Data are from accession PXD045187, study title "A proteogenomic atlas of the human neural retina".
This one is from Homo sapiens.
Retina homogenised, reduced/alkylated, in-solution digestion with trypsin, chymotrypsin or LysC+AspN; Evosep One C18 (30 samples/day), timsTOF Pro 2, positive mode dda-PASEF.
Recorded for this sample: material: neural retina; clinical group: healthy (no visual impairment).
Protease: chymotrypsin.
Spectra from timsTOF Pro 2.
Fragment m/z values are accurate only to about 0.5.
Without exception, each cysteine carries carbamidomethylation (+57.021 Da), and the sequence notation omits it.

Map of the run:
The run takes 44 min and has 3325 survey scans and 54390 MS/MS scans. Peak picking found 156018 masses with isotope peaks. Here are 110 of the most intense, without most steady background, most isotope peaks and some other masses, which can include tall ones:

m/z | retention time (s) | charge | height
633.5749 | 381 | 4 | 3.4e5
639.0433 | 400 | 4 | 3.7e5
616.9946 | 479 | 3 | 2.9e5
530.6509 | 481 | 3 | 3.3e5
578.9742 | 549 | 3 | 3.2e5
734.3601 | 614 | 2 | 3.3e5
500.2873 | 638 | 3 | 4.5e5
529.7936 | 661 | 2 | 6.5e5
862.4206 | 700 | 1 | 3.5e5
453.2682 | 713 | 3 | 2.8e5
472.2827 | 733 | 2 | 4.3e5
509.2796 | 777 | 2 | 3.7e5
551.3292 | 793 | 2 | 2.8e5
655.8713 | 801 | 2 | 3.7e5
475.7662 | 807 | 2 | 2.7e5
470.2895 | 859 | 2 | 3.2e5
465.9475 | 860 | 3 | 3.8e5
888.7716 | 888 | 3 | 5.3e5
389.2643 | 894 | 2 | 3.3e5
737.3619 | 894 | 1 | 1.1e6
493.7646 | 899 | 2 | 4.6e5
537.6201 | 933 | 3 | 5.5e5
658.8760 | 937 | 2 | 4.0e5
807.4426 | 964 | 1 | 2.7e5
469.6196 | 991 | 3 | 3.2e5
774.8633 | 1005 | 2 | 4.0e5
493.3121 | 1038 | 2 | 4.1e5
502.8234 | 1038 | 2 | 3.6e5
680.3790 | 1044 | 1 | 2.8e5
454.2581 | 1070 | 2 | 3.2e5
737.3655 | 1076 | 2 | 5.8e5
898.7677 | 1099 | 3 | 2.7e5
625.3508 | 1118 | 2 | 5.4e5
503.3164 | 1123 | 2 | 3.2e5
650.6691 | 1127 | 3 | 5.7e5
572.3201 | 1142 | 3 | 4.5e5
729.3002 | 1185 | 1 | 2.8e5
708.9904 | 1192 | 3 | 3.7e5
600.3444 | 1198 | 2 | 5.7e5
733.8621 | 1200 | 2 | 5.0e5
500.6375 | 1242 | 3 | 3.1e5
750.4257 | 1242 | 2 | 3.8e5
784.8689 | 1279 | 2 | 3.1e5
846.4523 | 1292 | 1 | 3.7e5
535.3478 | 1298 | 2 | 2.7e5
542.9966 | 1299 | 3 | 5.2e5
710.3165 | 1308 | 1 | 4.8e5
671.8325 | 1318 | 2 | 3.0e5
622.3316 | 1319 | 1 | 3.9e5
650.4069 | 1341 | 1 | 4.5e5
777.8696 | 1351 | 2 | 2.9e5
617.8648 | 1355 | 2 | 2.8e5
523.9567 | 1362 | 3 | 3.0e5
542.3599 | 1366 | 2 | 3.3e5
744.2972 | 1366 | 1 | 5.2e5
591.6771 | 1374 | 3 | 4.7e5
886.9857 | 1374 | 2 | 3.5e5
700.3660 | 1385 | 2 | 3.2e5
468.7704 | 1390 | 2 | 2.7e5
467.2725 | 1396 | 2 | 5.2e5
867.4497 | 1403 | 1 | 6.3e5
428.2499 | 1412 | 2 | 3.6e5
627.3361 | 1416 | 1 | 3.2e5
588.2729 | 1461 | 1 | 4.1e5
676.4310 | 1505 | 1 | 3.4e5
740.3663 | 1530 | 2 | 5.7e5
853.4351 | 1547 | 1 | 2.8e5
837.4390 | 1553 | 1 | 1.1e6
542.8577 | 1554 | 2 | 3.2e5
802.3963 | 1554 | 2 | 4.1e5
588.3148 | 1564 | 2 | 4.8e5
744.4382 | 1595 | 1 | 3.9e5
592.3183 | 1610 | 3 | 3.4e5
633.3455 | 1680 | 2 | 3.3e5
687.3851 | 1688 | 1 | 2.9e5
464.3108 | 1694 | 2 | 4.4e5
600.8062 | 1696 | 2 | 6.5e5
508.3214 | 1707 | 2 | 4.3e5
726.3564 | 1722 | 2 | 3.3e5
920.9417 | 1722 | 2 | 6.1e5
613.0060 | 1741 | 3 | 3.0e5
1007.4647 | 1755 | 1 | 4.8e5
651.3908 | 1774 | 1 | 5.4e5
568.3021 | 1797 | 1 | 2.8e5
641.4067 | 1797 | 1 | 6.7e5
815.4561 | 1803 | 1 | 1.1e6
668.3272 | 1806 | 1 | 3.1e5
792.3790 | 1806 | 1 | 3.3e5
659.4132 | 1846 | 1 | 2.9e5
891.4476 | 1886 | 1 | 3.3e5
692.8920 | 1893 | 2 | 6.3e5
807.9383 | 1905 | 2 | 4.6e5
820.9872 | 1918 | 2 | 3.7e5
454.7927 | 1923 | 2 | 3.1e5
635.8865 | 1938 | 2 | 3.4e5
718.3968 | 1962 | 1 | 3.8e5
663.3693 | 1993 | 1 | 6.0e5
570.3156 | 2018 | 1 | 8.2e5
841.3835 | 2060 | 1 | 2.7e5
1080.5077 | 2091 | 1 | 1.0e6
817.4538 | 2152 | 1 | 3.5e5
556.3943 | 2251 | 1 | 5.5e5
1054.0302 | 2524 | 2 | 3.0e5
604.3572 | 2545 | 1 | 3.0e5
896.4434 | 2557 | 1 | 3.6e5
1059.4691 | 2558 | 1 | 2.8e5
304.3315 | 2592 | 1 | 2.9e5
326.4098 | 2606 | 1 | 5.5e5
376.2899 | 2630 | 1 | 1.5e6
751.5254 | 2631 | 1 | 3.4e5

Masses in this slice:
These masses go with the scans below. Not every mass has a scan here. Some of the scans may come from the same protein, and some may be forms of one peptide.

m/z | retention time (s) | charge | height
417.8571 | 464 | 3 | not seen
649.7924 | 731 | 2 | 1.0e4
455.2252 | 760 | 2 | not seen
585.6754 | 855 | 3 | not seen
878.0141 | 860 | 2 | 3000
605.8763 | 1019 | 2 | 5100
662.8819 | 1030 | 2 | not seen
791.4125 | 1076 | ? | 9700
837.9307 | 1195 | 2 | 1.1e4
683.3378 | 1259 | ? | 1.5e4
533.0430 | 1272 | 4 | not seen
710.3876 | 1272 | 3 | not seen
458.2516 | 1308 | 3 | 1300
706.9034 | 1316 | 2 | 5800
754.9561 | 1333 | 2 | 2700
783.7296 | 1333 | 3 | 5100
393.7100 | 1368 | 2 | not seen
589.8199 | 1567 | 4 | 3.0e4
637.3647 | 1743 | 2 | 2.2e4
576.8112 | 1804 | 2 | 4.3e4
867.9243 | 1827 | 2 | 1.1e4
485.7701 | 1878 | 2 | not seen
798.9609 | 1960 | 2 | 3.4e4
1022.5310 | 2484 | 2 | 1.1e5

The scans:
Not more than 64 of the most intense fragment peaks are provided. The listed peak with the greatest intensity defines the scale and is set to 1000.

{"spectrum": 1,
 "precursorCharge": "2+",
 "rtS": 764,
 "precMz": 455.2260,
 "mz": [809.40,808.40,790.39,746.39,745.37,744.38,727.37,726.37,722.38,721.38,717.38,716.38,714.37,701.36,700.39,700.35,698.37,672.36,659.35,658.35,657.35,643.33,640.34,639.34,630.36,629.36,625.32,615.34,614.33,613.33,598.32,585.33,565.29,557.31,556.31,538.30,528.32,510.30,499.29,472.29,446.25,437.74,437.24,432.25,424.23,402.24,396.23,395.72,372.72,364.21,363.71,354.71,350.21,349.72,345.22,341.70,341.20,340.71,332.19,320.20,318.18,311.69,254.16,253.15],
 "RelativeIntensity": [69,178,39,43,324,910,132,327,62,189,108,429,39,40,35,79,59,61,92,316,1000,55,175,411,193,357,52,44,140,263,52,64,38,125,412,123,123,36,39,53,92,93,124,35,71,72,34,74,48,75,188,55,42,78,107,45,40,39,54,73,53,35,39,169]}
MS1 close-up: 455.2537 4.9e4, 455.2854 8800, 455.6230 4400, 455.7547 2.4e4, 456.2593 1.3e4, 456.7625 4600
Peak labels: {"y2 +SF": 253.15, "y6": 565.29, "y7 +R": 721.38, "y8 +S": 808.40, "b3 +TSR": 345.22, "b4 +G": 402.24, "b5 +P": 499.29, "b6 +G": 556.31, "b7 +T": 657.35, "b8 +S": 744.38, "y8-H2O": 790.39, "b6-H2O": 538.30, "b7-H2O": 639.34, "b8-H2O": 726.37, "a6": 528.32, "precursor-H2O^2": 446.25, "b6 13C": 557.31, "b7 13C": 658.35, "y7 13C": 722.38, "b8 13C": 745.37, "y8 13C": 809.40}
Assignment: TSRGPGTSF (near certain)

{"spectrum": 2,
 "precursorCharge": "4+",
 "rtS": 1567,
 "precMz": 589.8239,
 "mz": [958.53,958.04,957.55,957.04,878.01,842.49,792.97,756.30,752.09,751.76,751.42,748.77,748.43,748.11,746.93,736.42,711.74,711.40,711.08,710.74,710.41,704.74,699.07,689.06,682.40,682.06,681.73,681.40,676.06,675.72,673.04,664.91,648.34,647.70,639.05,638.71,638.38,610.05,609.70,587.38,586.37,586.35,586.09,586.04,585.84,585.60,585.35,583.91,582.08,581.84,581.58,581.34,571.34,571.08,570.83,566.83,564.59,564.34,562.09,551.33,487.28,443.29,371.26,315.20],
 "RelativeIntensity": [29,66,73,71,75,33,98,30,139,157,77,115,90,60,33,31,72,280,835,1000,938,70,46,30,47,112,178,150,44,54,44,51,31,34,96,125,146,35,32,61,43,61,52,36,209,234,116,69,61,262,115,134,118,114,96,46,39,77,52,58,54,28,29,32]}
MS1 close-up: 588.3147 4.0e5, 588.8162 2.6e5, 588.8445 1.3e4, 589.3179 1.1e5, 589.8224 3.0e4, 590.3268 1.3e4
Peak labels: {"y5": 587.38, "y13^2": 792.97, "y14^2 +V": 842.49, "y15^2 +A": 878.01, "y17^2 +SA": 957.04, "y17^3": 638.38, "y18^3 +E": 681.73, "y19^3 +S": 710.74, "b3 +NLS": 315.20, "precursor-H2O^4": 585.60}
Assignment: NLSESAAVKEILKEQENRKGL (near certain)

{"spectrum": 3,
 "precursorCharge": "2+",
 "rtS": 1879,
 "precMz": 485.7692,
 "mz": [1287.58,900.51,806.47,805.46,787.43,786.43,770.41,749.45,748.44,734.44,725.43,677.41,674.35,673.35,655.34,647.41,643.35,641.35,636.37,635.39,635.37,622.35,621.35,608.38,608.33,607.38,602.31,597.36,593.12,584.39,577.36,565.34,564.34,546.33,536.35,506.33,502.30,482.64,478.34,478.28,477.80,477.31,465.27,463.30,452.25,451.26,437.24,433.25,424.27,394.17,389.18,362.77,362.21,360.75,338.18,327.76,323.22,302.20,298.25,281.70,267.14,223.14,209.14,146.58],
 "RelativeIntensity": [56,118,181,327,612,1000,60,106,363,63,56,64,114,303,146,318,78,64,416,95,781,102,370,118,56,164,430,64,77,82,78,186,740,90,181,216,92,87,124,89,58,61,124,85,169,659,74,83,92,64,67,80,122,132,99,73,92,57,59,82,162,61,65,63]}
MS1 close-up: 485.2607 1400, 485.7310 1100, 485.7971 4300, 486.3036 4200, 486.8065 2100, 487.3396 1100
Peak labels: {"y2 +GF": 223.14, "y4 +EI": 465.27, "y5 +H": 602.31, "y6 +A": 673.35, "y7 +L": 786.43, "b3 +ALL": 298.25, "b5 +AH": 506.33, "b6 +E": 635.37, "b7 +I": 748.44, "b8 +G": 805.46, "y5-H2O": 584.39, "y6-H2O": 655.34, "a5": 478.34, "a6": 607.38, "y6 13C": 674.35, "b7 13C": 749.45, "y7 13C": 787.43, "b8 13C": 806.47}
Assignment: ALLAHEIGF (near certain)

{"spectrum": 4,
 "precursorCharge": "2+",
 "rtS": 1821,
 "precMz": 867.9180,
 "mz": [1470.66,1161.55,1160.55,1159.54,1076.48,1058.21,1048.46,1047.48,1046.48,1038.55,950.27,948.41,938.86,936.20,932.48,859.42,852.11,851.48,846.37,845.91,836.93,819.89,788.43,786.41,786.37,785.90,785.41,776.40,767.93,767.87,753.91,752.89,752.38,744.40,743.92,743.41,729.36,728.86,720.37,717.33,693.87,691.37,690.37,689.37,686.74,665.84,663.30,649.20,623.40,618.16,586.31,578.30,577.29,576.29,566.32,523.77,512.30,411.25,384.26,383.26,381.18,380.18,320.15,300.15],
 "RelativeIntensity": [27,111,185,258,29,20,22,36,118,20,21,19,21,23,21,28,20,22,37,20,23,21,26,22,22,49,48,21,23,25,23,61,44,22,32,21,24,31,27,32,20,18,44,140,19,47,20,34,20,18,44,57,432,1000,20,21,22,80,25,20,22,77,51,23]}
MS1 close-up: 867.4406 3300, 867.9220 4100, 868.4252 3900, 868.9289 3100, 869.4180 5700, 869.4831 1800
Peak labels: {"y3 +DVM[Oxidation]": 380.18, "y5 +PV": 576.29, "y6 +I": 689.37, "y7 +V": 788.43, "b6": 586.31, "b7 +M": 717.33, "b8 +E": 846.37, "b10 +TV": 1046.48, "b11 +I": 1159.54, "b14 +PVD": 1470.66, "a4": 300.15, "y3 13C": 381.18, "y5 13C": 577.29, "y6 13C": 690.37, "b10 13C": 1047.48, "b11 13C": 1160.55}
Assignment: AKGAEEMETVIPVDVM[Oxidation] (near certain)

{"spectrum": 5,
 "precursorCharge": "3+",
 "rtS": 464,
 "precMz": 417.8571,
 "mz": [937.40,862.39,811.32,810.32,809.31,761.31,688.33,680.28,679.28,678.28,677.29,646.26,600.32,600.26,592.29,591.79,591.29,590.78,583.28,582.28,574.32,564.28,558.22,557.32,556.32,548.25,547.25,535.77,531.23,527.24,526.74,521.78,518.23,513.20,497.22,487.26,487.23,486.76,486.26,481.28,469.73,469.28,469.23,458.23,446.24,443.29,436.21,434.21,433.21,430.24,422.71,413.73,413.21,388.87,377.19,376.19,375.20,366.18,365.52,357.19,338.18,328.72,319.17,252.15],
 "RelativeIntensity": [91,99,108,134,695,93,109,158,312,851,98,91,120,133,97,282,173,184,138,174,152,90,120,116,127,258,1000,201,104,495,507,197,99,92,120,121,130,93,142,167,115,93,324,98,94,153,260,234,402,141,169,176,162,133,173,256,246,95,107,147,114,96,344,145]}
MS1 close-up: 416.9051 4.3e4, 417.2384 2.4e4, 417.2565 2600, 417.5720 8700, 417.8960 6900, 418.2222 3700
Peak labels: {"y2 +HY": 319.17, "y3 +G": 376.19, "y4 +G": 433.21, "y5 +N": 547.25, "y6 +M": 678.28, "y7 +M": 809.31, "y8 +K": 937.40, "y8^2": 469.23, "y9^2 +D": 526.74, "y10^2 +K": 590.78, "b4": 443.29, "b5 +M": 574.32, "b10^2": 535.77, "b5-H2O": 556.32, "y5 13C": 548.25, "y6 13C": 679.28, "y7 13C": 810.32}
Assignment: AKDKMMNGGHY (near certain)

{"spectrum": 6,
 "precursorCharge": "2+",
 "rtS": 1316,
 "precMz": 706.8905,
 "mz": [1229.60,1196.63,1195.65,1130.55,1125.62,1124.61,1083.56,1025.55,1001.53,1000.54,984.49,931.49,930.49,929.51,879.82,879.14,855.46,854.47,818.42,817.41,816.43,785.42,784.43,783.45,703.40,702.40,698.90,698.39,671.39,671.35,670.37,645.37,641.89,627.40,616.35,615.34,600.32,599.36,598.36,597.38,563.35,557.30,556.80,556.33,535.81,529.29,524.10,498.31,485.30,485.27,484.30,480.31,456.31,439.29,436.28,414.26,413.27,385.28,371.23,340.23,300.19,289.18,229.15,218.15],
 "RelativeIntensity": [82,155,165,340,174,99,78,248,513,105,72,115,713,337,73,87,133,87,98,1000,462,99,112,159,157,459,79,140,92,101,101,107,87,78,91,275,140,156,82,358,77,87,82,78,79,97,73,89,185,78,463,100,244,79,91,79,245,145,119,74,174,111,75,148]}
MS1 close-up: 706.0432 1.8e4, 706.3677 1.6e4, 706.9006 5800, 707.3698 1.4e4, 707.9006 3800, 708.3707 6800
Peak labels: {"y2 +AQ": 218.15, "y3 +A": 289.18, "y6 +KEV": 645.37, "y7 +G": 702.40, "y8 +N": 816.43, "y9 +L": 929.51, "y10 +A": 1000.54, "y13^2 +IVE": 671.35, "b4": 413.27, "b5 +A": 484.30, "b6 +L": 597.38, "b10": 1025.55, "b11 +V": 1124.61, "b12 +A": 1195.65, "y4-NH3": 371.23, "y6-H2O": 627.40, "y11-H2O^2": 556.33, "a4": 385.28, "a5": 456.31, "b4 13C": 414.26, "b5 13C": 485.27, "b6 13C": 598.36, "y7 13C": 703.40, "b12 13C": 1196.63}
Assignment: AIVEALNGKEVAAQ (near certain)

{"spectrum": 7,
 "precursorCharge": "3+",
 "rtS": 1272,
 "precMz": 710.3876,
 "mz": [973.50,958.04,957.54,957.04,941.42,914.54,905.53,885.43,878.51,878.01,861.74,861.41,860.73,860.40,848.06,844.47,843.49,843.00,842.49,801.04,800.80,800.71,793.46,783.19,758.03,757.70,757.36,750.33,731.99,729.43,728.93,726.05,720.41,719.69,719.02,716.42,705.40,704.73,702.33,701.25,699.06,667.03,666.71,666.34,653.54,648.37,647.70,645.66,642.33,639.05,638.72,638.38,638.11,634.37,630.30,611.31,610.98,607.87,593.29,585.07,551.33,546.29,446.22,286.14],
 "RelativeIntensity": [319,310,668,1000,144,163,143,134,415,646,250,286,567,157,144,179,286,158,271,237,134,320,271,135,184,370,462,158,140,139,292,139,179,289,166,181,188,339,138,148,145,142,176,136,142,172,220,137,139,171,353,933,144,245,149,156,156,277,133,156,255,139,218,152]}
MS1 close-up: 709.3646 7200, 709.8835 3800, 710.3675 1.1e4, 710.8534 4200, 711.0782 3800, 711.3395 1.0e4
Compared with scan 2, this peptide measures about 227.13 Da lighter. Recurring here: scan 2's y14^2, y15^2, y17^2 and y17^3.
Peak labels: {"y6": 716.42, "y8 +EQ": 973.50, "y9^2 +K": 551.33, "y10^2 +L": 607.87, "y12^2 +EI": 728.93, "y14^2 +VK": 842.49, "y15^2 +A": 878.01, "y17^2 +SA": 957.04, "y17^3": 638.38, "b5": 446.22, "b3-H2O": 286.14, "precursor-H2O^3": 704.73}
Assignment: SESAAVKEILKEQENRKGL (near certain)

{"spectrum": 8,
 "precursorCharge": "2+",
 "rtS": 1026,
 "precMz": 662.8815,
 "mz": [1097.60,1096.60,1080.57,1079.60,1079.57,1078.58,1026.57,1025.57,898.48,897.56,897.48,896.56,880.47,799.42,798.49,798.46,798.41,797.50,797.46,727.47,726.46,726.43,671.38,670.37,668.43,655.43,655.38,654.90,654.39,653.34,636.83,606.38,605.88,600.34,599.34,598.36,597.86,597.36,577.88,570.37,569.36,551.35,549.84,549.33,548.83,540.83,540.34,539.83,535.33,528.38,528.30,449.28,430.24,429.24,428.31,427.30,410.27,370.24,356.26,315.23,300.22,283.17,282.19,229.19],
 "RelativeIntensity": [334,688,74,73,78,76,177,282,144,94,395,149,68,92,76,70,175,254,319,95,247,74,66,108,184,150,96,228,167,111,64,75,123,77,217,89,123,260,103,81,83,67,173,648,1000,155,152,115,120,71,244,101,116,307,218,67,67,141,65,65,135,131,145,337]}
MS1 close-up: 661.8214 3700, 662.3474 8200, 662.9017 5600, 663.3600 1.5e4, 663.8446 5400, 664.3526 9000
Peak labels: {"y2 +PL": 229.19, "y4 +KA": 428.31, "y6 +QV": 655.43, "y7 +A": 726.46, "y8 +A": 797.46, "y9 +V": 896.56, "y12^2 +GKE": 605.88, "b4": 429.24, "b5 +V": 528.30, "b6 +A": 599.34, "b7 +A": 670.37, "b8 +Q": 798.46, "b9 +V": 897.48, "b11 +KA": 1096.60, "b11^2": 548.83, "y4-H2O": 410.27, "b7-NH3": 653.34, "b9-NH3": 880.47, "b11-H2O": 1078.58, "b11-NH3": 1079.57, "b3-H2O or y3-H2O": 282.19, "y3 or b3": 300.22, "b9^2 or y9^2": 449.28, "y10 or b10": 1025.57, "b4 13C": 430.24, "b6 13C": 600.34, "y7 13C": 727.47, "b11 13C": 1097.60}
Assignment: NGKEVAAQVKAPL (near certain)

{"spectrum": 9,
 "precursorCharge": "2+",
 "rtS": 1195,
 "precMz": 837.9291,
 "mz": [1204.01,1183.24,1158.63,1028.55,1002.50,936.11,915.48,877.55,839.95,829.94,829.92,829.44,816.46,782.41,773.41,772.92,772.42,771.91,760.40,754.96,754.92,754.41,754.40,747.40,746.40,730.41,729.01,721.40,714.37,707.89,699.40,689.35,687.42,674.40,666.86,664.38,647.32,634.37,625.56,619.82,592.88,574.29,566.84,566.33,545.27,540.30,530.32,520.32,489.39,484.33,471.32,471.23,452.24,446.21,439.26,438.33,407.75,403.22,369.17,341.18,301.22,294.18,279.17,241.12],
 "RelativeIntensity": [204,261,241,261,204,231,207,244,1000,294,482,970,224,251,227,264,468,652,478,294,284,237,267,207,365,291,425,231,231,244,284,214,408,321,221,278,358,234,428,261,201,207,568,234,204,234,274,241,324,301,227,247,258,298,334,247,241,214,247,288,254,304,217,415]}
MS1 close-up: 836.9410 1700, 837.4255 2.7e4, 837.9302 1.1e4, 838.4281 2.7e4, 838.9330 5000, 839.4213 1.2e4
Peak labels: {"y5": 647.32, "y6 +L": 760.40, "y8 +EI": 1002.50, "b5": 446.21, "b6 +V": 545.27, "b9 +KEI": 915.48, "b10 +L": 1028.55, "b14^2": 771.91}
Assignment: SESAAVKEILKEQEN (likely)

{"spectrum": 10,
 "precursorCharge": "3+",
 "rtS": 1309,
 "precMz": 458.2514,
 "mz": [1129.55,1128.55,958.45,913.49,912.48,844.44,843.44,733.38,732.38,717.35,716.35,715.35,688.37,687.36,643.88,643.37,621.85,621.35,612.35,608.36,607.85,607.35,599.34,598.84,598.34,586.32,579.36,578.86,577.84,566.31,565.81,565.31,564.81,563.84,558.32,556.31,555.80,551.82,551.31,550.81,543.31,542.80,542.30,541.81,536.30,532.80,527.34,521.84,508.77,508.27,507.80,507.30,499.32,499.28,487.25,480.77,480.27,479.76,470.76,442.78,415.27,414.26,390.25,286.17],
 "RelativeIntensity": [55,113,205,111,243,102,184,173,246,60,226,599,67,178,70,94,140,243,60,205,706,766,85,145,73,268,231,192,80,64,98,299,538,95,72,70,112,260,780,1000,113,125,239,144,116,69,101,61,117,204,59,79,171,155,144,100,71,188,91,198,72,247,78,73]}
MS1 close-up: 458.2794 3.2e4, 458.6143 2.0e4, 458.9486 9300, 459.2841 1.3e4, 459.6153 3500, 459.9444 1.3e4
Peak labels: {"y9^2": 521.84, "y10^2 +N": 578.86, "y11^2 +E": 643.37, "b4": 487.25, "b5 +V": 586.32, "b6 +E": 715.35, "b7 +K": 843.44, "b8 +D": 958.45, "b8^2": 479.76, "b9^2 +G": 508.27, "b10 +L": 1128.55, "b10^2": 564.81, "b11^2 +I": 621.35, "b8-H2O^2": 470.76, "b9-H2O^2": 499.32, "b10-H2O^2": 555.80, "b11-H2O^2": 612.35, "a5": 558.32, "b6 13C": 716.35, "b7 13C": 844.44, "b10 13C": 1129.55}
Assignment: SENRVEKDGLIL (near certain)

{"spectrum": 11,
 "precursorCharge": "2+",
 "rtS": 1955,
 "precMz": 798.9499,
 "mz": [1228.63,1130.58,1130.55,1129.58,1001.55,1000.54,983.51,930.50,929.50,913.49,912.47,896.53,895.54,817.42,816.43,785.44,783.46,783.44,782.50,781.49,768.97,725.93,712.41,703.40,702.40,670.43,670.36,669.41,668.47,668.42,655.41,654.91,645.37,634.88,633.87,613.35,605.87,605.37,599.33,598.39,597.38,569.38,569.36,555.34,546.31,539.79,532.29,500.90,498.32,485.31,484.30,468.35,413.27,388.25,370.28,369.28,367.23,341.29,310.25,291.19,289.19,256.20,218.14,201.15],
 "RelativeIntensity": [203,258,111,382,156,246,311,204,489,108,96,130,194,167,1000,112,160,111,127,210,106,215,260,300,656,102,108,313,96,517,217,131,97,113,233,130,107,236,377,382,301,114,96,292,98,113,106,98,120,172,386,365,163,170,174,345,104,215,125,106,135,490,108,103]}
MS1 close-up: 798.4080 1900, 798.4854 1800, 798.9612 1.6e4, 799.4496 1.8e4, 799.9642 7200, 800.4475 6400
Against scan 6, the neutral mass is about 184.12 Da heavier. Recurring here: that scan's y2, y3, y6, y7, y8, y9 and y10. Shifted by that mass: that scan's b4 to 597.38 (b6 here), b5 to 668.42 (b7 here), b6 to 781.49 (b8 here).
Peak labels: {"y2 +AQ": 218.14, "y3 +A": 289.19, "y4 +V": 388.25, "y6 +KE": 645.37, "y7 +G": 702.40, "y8 +N": 816.43, "y9 +L": 929.50, "y10 +A": 1000.54, "y10^2": 500.90, "y11 +E": 1129.58, "y12 +V": 1228.63, "b3 +ALA": 256.20, "b4 +I": 369.28, "b5 +V": 468.35, "b6 +E": 597.38, "b7 +A": 668.42, "b8 +L": 781.49, "b9 +N": 895.54, "y2-NH3": 201.15, "y9-NH3": 912.47, "y10-NH3": 983.51, "a4": 341.29, "a6": 569.38, "y7 13C": 703.40, "b8 13C": 782.50, "y8 13C": 817.42, "b9 13C": 896.53, "y9 13C": 930.50, "y10 13C": 1001.55, "y11 13C": 1130.55}
Assignment: ALAIVEALNGKEVAAQ (near certain)

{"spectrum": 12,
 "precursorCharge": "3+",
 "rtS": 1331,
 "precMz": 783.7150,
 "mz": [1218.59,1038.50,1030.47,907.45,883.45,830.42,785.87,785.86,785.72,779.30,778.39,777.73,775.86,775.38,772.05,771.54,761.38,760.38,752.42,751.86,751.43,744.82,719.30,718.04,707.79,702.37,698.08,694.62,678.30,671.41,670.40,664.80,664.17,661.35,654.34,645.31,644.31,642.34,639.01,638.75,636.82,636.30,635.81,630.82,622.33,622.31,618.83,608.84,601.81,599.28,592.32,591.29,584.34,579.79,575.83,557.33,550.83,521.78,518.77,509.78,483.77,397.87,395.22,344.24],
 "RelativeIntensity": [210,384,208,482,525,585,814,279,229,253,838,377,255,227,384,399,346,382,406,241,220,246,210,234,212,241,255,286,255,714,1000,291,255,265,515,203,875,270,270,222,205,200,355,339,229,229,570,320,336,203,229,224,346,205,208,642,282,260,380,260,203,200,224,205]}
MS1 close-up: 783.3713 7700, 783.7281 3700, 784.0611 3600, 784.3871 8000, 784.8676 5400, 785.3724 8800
Peak labels: {"y8": 907.45, "y9^2 +E": 518.77, "y11^2 +SL": 618.83, "y12^2 +A": 654.34, "y14^2 +PD": 760.38, "b6": 670.40, "b7 +C": 830.42, "b9^2 +PD": 521.78, "y7-NH3": 775.38, "b5 or b10^2": 557.33, "precursor-H2O^3": 777.73}
Assignment: SRDVVICPDASLEDAKKEGPY (very likely)

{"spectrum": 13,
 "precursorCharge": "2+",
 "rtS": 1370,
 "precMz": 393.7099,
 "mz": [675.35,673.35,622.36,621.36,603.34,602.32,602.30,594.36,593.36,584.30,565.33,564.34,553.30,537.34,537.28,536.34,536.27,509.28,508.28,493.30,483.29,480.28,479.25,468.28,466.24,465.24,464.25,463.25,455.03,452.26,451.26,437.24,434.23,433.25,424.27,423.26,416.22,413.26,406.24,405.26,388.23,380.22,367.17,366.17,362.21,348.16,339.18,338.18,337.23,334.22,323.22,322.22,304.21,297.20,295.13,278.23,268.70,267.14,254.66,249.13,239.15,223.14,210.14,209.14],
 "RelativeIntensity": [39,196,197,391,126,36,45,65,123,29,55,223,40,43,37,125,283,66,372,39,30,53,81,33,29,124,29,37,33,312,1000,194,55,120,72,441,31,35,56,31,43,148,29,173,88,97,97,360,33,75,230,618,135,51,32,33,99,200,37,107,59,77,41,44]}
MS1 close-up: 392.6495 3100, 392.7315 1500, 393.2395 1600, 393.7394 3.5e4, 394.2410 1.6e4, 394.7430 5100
Against scan 3, the neutral mass is about 184.12 Da lighter. Shared peaks include scan 3's y2, y4, y5 and y6. Moved by the same mass: that scan's b5 to 322.22 (b3 here), b6 to 451.26 (b4 here), b7 to 564.34 (b5 here), b8 to 621.36 (b6 here).
Peak labels: {"y2 +GF": 223.14, "y4 +EI": 465.24, "y5 +H": 602.30, "y6 +A": 673.35, "b3 +LAH": 322.22, "b4 +E": 451.26, "b5 +I": 564.34, "b6 +G": 621.36, "y5-H2O": 584.30, "b3-H2O": 304.21, "b4-H2O": 433.25, "b6-H2O": 603.34, "a5": 536.34, "a6": 593.36, "b4 13C": 452.26, "y4 13C": 466.24, "b5 13C": 565.33, "b6 13C": 622.36}
Assignment: LAHEIGF (very likely)

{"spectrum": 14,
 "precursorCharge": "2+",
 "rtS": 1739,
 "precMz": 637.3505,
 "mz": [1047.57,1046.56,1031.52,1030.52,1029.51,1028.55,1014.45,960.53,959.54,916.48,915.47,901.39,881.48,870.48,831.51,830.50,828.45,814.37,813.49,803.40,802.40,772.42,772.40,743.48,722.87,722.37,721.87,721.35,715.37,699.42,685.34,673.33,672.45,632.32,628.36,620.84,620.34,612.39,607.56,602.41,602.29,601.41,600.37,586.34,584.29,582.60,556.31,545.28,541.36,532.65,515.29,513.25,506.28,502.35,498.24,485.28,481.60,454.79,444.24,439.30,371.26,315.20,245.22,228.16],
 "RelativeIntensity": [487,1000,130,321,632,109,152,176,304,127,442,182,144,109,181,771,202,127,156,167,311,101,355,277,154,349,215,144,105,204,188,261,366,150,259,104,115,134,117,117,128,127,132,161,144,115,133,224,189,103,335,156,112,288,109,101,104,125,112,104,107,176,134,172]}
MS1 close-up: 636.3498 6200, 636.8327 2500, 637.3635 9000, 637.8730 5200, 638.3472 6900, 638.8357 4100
Peak labels: {"y2 +IL": 245.22, "y4 +KE": 502.35, "y5 +V": 601.41, "y6 +A": 672.45, "y7 +A": 743.48, "y8 +S": 830.50, "y9 +E": 959.54, "y10 +S": 1046.56, "b2 +NL": 228.16, "b3 +S": 315.20, "b4 +E": 444.24, "b6 +SA": 602.29, "b8 +AV": 772.40, "b10 +KE": 1029.51, "b10^2": 515.29, "y4-NH3": 485.28, "y8-NH3": 813.49, "y10-H2O": 1028.55, "b5-H2O": 513.25, "b6-H2O": 584.29, "precursor-H2O^2": 628.36, "y8 13C": 831.51, "y9 13C": 960.53, "b10 13C": 1030.52, "y10 13C": 1047.57}
Assignment: NLSESAAVKEIL (near certain)

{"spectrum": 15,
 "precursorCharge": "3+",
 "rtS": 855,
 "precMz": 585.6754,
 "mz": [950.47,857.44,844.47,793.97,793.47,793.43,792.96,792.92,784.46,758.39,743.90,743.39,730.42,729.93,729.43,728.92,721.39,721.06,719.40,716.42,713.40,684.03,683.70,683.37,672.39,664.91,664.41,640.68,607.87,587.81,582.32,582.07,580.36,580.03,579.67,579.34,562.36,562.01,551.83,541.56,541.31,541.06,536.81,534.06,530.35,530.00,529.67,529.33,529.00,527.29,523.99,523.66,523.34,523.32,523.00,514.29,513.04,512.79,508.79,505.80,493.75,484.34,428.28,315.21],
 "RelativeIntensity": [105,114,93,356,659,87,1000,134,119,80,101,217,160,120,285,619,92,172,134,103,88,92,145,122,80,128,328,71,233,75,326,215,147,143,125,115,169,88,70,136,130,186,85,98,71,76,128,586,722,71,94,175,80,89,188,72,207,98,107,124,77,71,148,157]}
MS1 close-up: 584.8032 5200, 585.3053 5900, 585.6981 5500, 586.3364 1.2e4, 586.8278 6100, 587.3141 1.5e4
Relative to scan 7, the neutral mass is about 374.14 Da lighter. Recurring here: that scan's y6, y10^2 and y12^2.
Peak labels: {"y6": 716.42, "y7 +Q": 844.47, "y10^2 +LKE": 607.87, "y11^2 +I": 664.41, "y12^2 +E": 728.92, "y13^2 +K": 792.96, "y13^3": 529.00, "b4": 428.28, "b5 +I": 541.31, "precursor-H2O^3": 580.03}
Assignment: AVKEILKEQENRKGL (near certain)

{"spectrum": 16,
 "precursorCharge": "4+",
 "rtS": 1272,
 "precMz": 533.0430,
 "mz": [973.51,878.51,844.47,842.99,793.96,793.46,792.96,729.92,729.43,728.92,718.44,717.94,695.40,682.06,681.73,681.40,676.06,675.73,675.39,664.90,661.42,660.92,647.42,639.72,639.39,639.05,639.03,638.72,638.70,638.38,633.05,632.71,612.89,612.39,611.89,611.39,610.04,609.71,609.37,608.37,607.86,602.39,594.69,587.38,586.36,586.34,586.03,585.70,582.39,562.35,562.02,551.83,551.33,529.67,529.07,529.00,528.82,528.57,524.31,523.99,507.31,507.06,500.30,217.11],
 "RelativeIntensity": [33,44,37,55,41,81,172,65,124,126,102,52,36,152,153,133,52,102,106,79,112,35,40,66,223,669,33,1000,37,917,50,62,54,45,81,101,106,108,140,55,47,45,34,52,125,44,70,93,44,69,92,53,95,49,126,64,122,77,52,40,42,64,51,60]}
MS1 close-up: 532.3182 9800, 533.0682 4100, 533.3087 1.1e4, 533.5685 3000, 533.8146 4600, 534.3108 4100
The same neutral mass as scan 7, at another charge and at about the same time. Recurring here: scan 7's y8, y9^2, y10^2, y12^2 and y17^3.
Peak labels: {"y7": 844.47, "y8 +E": 973.51, "y9^2 +K": 551.33, "y10^2 +L": 607.86, "y12^2 +EI": 728.92, "y13^2 +K": 792.96, "y14^3 +V": 562.02, "y15^3 +A": 585.70, "y16^3 +A": 609.37, "y17^3 +S": 638.72, "y18^3 +E": 681.73, "b2 +SE": 217.11, "precursor-H2O^4": 528.82}
Assignment: SESAAVKEILKEQENRKGL (near certain)

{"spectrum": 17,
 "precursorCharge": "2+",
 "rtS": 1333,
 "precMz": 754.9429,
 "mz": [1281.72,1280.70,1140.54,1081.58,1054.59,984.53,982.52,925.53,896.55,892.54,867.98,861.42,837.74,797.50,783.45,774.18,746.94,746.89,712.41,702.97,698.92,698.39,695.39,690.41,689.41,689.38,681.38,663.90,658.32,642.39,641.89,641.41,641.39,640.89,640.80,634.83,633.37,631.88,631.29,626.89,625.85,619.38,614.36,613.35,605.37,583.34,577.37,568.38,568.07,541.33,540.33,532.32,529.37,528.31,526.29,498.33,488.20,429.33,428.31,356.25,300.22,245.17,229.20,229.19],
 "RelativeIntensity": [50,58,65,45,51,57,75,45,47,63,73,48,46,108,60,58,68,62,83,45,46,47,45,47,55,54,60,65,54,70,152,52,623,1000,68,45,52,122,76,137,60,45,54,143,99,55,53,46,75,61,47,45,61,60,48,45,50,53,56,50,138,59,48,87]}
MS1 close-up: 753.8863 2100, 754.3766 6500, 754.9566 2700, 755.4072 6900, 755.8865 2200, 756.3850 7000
Relative to scan 8, the neutral mass is about 184.12 Da heavier. Recurring here: scan 8's y2, y4, y8 and y9. Moved by the same mass: that scan's b4 to 613.35 (b6 here), b5 to 712.41 (b7 here), b6 to 783.45 (b8 here), b8 to 982.52 (b10 here), b9 to 1081.58 (b11 here).
Peak labels: {"y2 +PL": 229.19, "y3 +A": 300.22, "y4 +K": 428.31, "y8": 797.50, "y9 +V": 896.55, "y11^2 +KE": 577.37, "b4": 356.25, "b6 +KE": 613.35, "b7 +V": 712.41, "b8 +A": 783.45, "b10 +AQ": 982.52, "b11 +V": 1081.58, "b12^2 +K": 605.37, "b13 +A": 1280.70, "b13^2": 640.89, "b7-NH3": 695.39, "b13-H2O^2": 631.88, "b6 13C": 614.36, "b13 13C": 1281.72}
Assignment: ALNGKEVAAQVKAPL (near certain)

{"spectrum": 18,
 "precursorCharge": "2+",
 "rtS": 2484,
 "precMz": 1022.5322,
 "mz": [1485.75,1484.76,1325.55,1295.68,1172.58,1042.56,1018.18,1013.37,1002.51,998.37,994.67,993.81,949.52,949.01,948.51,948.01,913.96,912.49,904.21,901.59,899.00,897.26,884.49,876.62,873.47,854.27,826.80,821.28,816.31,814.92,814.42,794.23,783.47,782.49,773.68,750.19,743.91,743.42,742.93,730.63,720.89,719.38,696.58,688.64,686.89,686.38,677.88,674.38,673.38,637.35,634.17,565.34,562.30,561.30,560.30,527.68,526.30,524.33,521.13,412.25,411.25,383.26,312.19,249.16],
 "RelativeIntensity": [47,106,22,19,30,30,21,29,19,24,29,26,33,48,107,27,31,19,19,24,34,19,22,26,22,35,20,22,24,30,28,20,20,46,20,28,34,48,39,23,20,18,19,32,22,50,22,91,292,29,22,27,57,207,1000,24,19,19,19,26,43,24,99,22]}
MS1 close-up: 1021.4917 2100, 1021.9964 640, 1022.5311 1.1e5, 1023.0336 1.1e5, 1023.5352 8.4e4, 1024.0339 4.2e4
Peak labels: {"y2 +VM": 249.16, "y5 +PVD": 560.30, "y6 +I": 673.38, "y8 +TV": 873.47, "y9 +E": 1002.51, "b8": 782.49, "b10 +EM": 1042.56, "b14": 1484.76, "b18^2": 948.51, "b6-NH3": 565.34, "y5 13C": 561.30, "y6 13C": 674.38, "b8 13C": 783.47, "b14 13C": 1485.75}
Assignment: VILAKGAEEMETVIPVDVM (very likely)

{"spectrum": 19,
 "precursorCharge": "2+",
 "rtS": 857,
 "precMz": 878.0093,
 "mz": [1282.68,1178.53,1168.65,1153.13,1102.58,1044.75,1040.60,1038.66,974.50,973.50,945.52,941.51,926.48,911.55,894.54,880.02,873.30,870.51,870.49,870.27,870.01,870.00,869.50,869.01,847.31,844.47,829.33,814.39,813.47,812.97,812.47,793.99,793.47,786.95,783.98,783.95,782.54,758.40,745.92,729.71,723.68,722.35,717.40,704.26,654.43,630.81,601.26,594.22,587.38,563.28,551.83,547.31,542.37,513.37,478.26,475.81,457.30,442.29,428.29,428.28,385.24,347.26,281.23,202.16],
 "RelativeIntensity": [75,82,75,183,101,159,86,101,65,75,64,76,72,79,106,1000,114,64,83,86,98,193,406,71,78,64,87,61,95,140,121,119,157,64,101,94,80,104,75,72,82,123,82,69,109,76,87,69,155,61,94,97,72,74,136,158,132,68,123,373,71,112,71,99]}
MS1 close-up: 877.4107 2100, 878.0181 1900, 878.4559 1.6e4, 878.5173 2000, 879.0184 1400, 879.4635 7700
Peak labels: {"y5": 587.38, "y7 +QE": 844.47, "y8 +E": 973.50, "b4": 428.28, "b6 +IL": 654.43, "b7 +K": 782.54, "b8 +E": 911.55, "b10 +QE": 1168.65, "b11 +N": 1282.68, "b14^2 +RKG": 812.47, "y9-H2O^2": 542.37, "b3-H2O": 281.23, "b8-NH3": 894.54, "a5": 513.37, "b13^2 or y13-H2O^2": 783.95, "precursor-H2O^2": 869.50}
Assignment: AVKEILKEQENRKGL (near certain)

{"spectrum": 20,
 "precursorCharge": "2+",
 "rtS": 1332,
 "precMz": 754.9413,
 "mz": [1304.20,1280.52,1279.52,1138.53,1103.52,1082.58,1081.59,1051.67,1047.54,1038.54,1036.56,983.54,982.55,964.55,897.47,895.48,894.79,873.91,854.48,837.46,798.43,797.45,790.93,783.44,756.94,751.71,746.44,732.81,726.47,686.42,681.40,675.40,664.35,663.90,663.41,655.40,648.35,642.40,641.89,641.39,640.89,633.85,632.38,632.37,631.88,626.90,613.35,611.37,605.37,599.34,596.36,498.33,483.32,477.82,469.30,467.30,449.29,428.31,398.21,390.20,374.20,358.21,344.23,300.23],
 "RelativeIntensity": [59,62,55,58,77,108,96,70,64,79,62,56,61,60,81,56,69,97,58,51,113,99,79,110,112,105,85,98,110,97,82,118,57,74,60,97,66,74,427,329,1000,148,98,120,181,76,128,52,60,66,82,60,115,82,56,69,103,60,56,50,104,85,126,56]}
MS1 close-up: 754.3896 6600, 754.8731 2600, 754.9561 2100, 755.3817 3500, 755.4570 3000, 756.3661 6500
The same precursor as scan 17 and at about the same time. Shared peaks include that scan's b6, b8, b10, b11, b13^2, y3, y4 and y8.
Peak labels: {"y3 +APL": 300.23, "y4 +K": 428.31, "y6 +QV": 655.40, "y7 +A": 726.47, "y8 +A": 797.45, "b6": 613.35, "b8 +VA": 783.44, "b9 +A": 854.48, "b10 +Q": 982.55, "b11 +V": 1081.59, "b13^2 +KA": 640.89, "b5-NH3": 467.30, "b6-NH3": 596.36, "b9-NH3": 837.46, "b10-H2O": 964.55}
Assignment: ALNGKEVAAQVKAPL (near certain)

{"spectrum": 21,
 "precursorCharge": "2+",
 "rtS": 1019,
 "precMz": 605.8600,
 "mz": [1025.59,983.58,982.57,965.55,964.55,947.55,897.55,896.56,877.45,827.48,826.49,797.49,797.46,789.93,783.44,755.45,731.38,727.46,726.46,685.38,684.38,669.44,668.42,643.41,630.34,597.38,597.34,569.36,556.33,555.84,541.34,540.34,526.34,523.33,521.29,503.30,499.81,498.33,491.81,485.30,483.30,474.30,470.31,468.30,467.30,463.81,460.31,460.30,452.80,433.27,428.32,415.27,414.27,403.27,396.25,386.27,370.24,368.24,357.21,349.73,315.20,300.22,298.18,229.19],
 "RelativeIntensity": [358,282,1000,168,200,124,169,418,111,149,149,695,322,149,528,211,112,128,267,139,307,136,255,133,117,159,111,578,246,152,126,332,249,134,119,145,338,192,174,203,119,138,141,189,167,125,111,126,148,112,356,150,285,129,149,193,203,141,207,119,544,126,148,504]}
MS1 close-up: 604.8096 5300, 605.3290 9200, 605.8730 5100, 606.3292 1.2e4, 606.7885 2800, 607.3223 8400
Compared with scan 8, the neutral mass is about 114.04 Da lighter. Shared peaks include scan 8's y2, y4, y7, y8 and y9. Moved by the same mass: scan 8's b4 to 315.20 (b3 here), b5 to 414.27 (b4 here), b6 to 485.30 (b5 here), b7 to 556.33 (b6 here), b8 to 684.38 (b7 here).
Peak labels: {"y2 +PL": 229.19, "y3 +A": 300.22, "y4 +K": 428.32, "y7 +AQV": 726.46, "y8 +A": 797.49, "y9 +V": 896.56, "y10 +E": 1025.59, "b3 +GKE": 315.20, "b4 +V": 414.27, "b5 +A": 485.30, "b6 +A": 556.33, "b7 +Q": 684.38, "b8 +V": 783.44, "b10 +KA": 982.57, "b11^2 +P": 540.34, "b3-NH3": 298.18, "b4-H2O": 396.25, "b5-H2O": 467.30, "b5-NH3": 468.30, "b10-H2O": 964.55, "a4": 386.27, "b7 13C": 685.38, "y7 13C": 727.46, "y9 13C": 897.55, "b10 13C": 983.58}
Assignment: GKEVAAQVKAPL (near certain)

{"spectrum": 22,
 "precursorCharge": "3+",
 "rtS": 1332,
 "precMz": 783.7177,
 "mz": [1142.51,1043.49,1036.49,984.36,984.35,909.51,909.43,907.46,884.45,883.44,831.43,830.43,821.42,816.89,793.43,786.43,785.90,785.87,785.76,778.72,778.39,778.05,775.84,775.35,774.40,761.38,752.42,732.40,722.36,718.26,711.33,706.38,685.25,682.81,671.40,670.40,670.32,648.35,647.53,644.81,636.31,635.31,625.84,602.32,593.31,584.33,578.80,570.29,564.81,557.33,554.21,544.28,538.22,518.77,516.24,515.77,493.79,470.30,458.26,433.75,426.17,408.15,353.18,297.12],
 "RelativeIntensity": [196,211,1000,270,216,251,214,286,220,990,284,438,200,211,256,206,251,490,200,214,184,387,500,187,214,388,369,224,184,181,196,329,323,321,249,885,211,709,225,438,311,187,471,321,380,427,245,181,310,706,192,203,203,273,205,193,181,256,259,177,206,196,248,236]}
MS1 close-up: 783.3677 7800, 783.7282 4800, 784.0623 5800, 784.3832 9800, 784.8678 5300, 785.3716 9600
Same precursor as scan 12 and at about the same time. The peaks in common include that scan's b6, b7, y8 and y9^2.
Peak labels: {"y5": 593.31, "y5^2": 297.12, "y8 +DAK": 907.46, "y9 +E": 1036.49, "y9^2": 518.77, "b4": 458.26, "b6 +VI": 670.40, "b7 +C": 830.43, "y7-H2O": 774.40, "b8-H2O": 909.51, "b12-H2O^2": 648.35, "b5 or b10^2": 557.33, "precursor-H2O^3": 778.05, "b6 13C": 671.40, "b7 13C": 831.43}
Assignment: SRDVVICPDASLEDAKKEGPY (very likely)

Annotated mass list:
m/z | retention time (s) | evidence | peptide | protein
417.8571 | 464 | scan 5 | AKDKMMNGGHY | PARK7
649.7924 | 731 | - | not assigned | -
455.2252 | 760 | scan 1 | TSRGPGTSF | PARK7
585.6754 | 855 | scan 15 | AVKEILKEQENRKGL | PARK7
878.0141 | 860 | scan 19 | AVKEILKEQENRKGL | PARK7
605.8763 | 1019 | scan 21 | GKEVAAQVKAPL | PARK7
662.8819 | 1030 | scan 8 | NGKEVAAQVKAPL | PARK7
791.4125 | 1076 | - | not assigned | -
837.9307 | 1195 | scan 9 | SESAAVKEILKEQEN (uncertain) | PARK7, if the peptide is right
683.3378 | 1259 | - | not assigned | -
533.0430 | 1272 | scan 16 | SESAAVKEILKEQENRKGL | PARK7
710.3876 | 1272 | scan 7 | SESAAVKEILKEQENRKGL | PARK7
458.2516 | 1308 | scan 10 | SENRVEKDGLIL | PARK7
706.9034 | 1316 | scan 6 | AIVEALNGKEVAAQ | PARK7
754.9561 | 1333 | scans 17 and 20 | ALNGKEVAAQVKAPL | PARK7
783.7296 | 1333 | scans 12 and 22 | SRDVVICPDASLEDAKKEGPY | PARK7
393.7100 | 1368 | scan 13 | LAHEIGF | PARK7
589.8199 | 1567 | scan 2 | NLSESAAVKEILKEQENRKGL | PARK7
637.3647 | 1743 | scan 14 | NLSESAAVKEIL | PARK7
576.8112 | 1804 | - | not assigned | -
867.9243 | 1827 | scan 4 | AKGAEEMETVIPVDVM[Oxidation] | PARK7
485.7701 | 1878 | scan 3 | ALLAHEIGF | PARK7
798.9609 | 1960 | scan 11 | ALAIVEALNGKEVAAQ | PARK7
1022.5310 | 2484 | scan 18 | VILAKGAEEMETVIPVDVM | PARK7

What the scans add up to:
- Scans 1, 2, 3, 4, 5, 6, 7, 8, 10, 11, 12, 13, 14, 15, 16, 17, 18, 19, 20, 21 and 22: 17 peptides of Parkinson disease protein 7 (PARK7, Q99497). These scans cover residues 8-26, 47-67, 81-101, 111-119, 129-139, 142-162 and 165-185 of its 189 residues. Scan 9 may belong here too.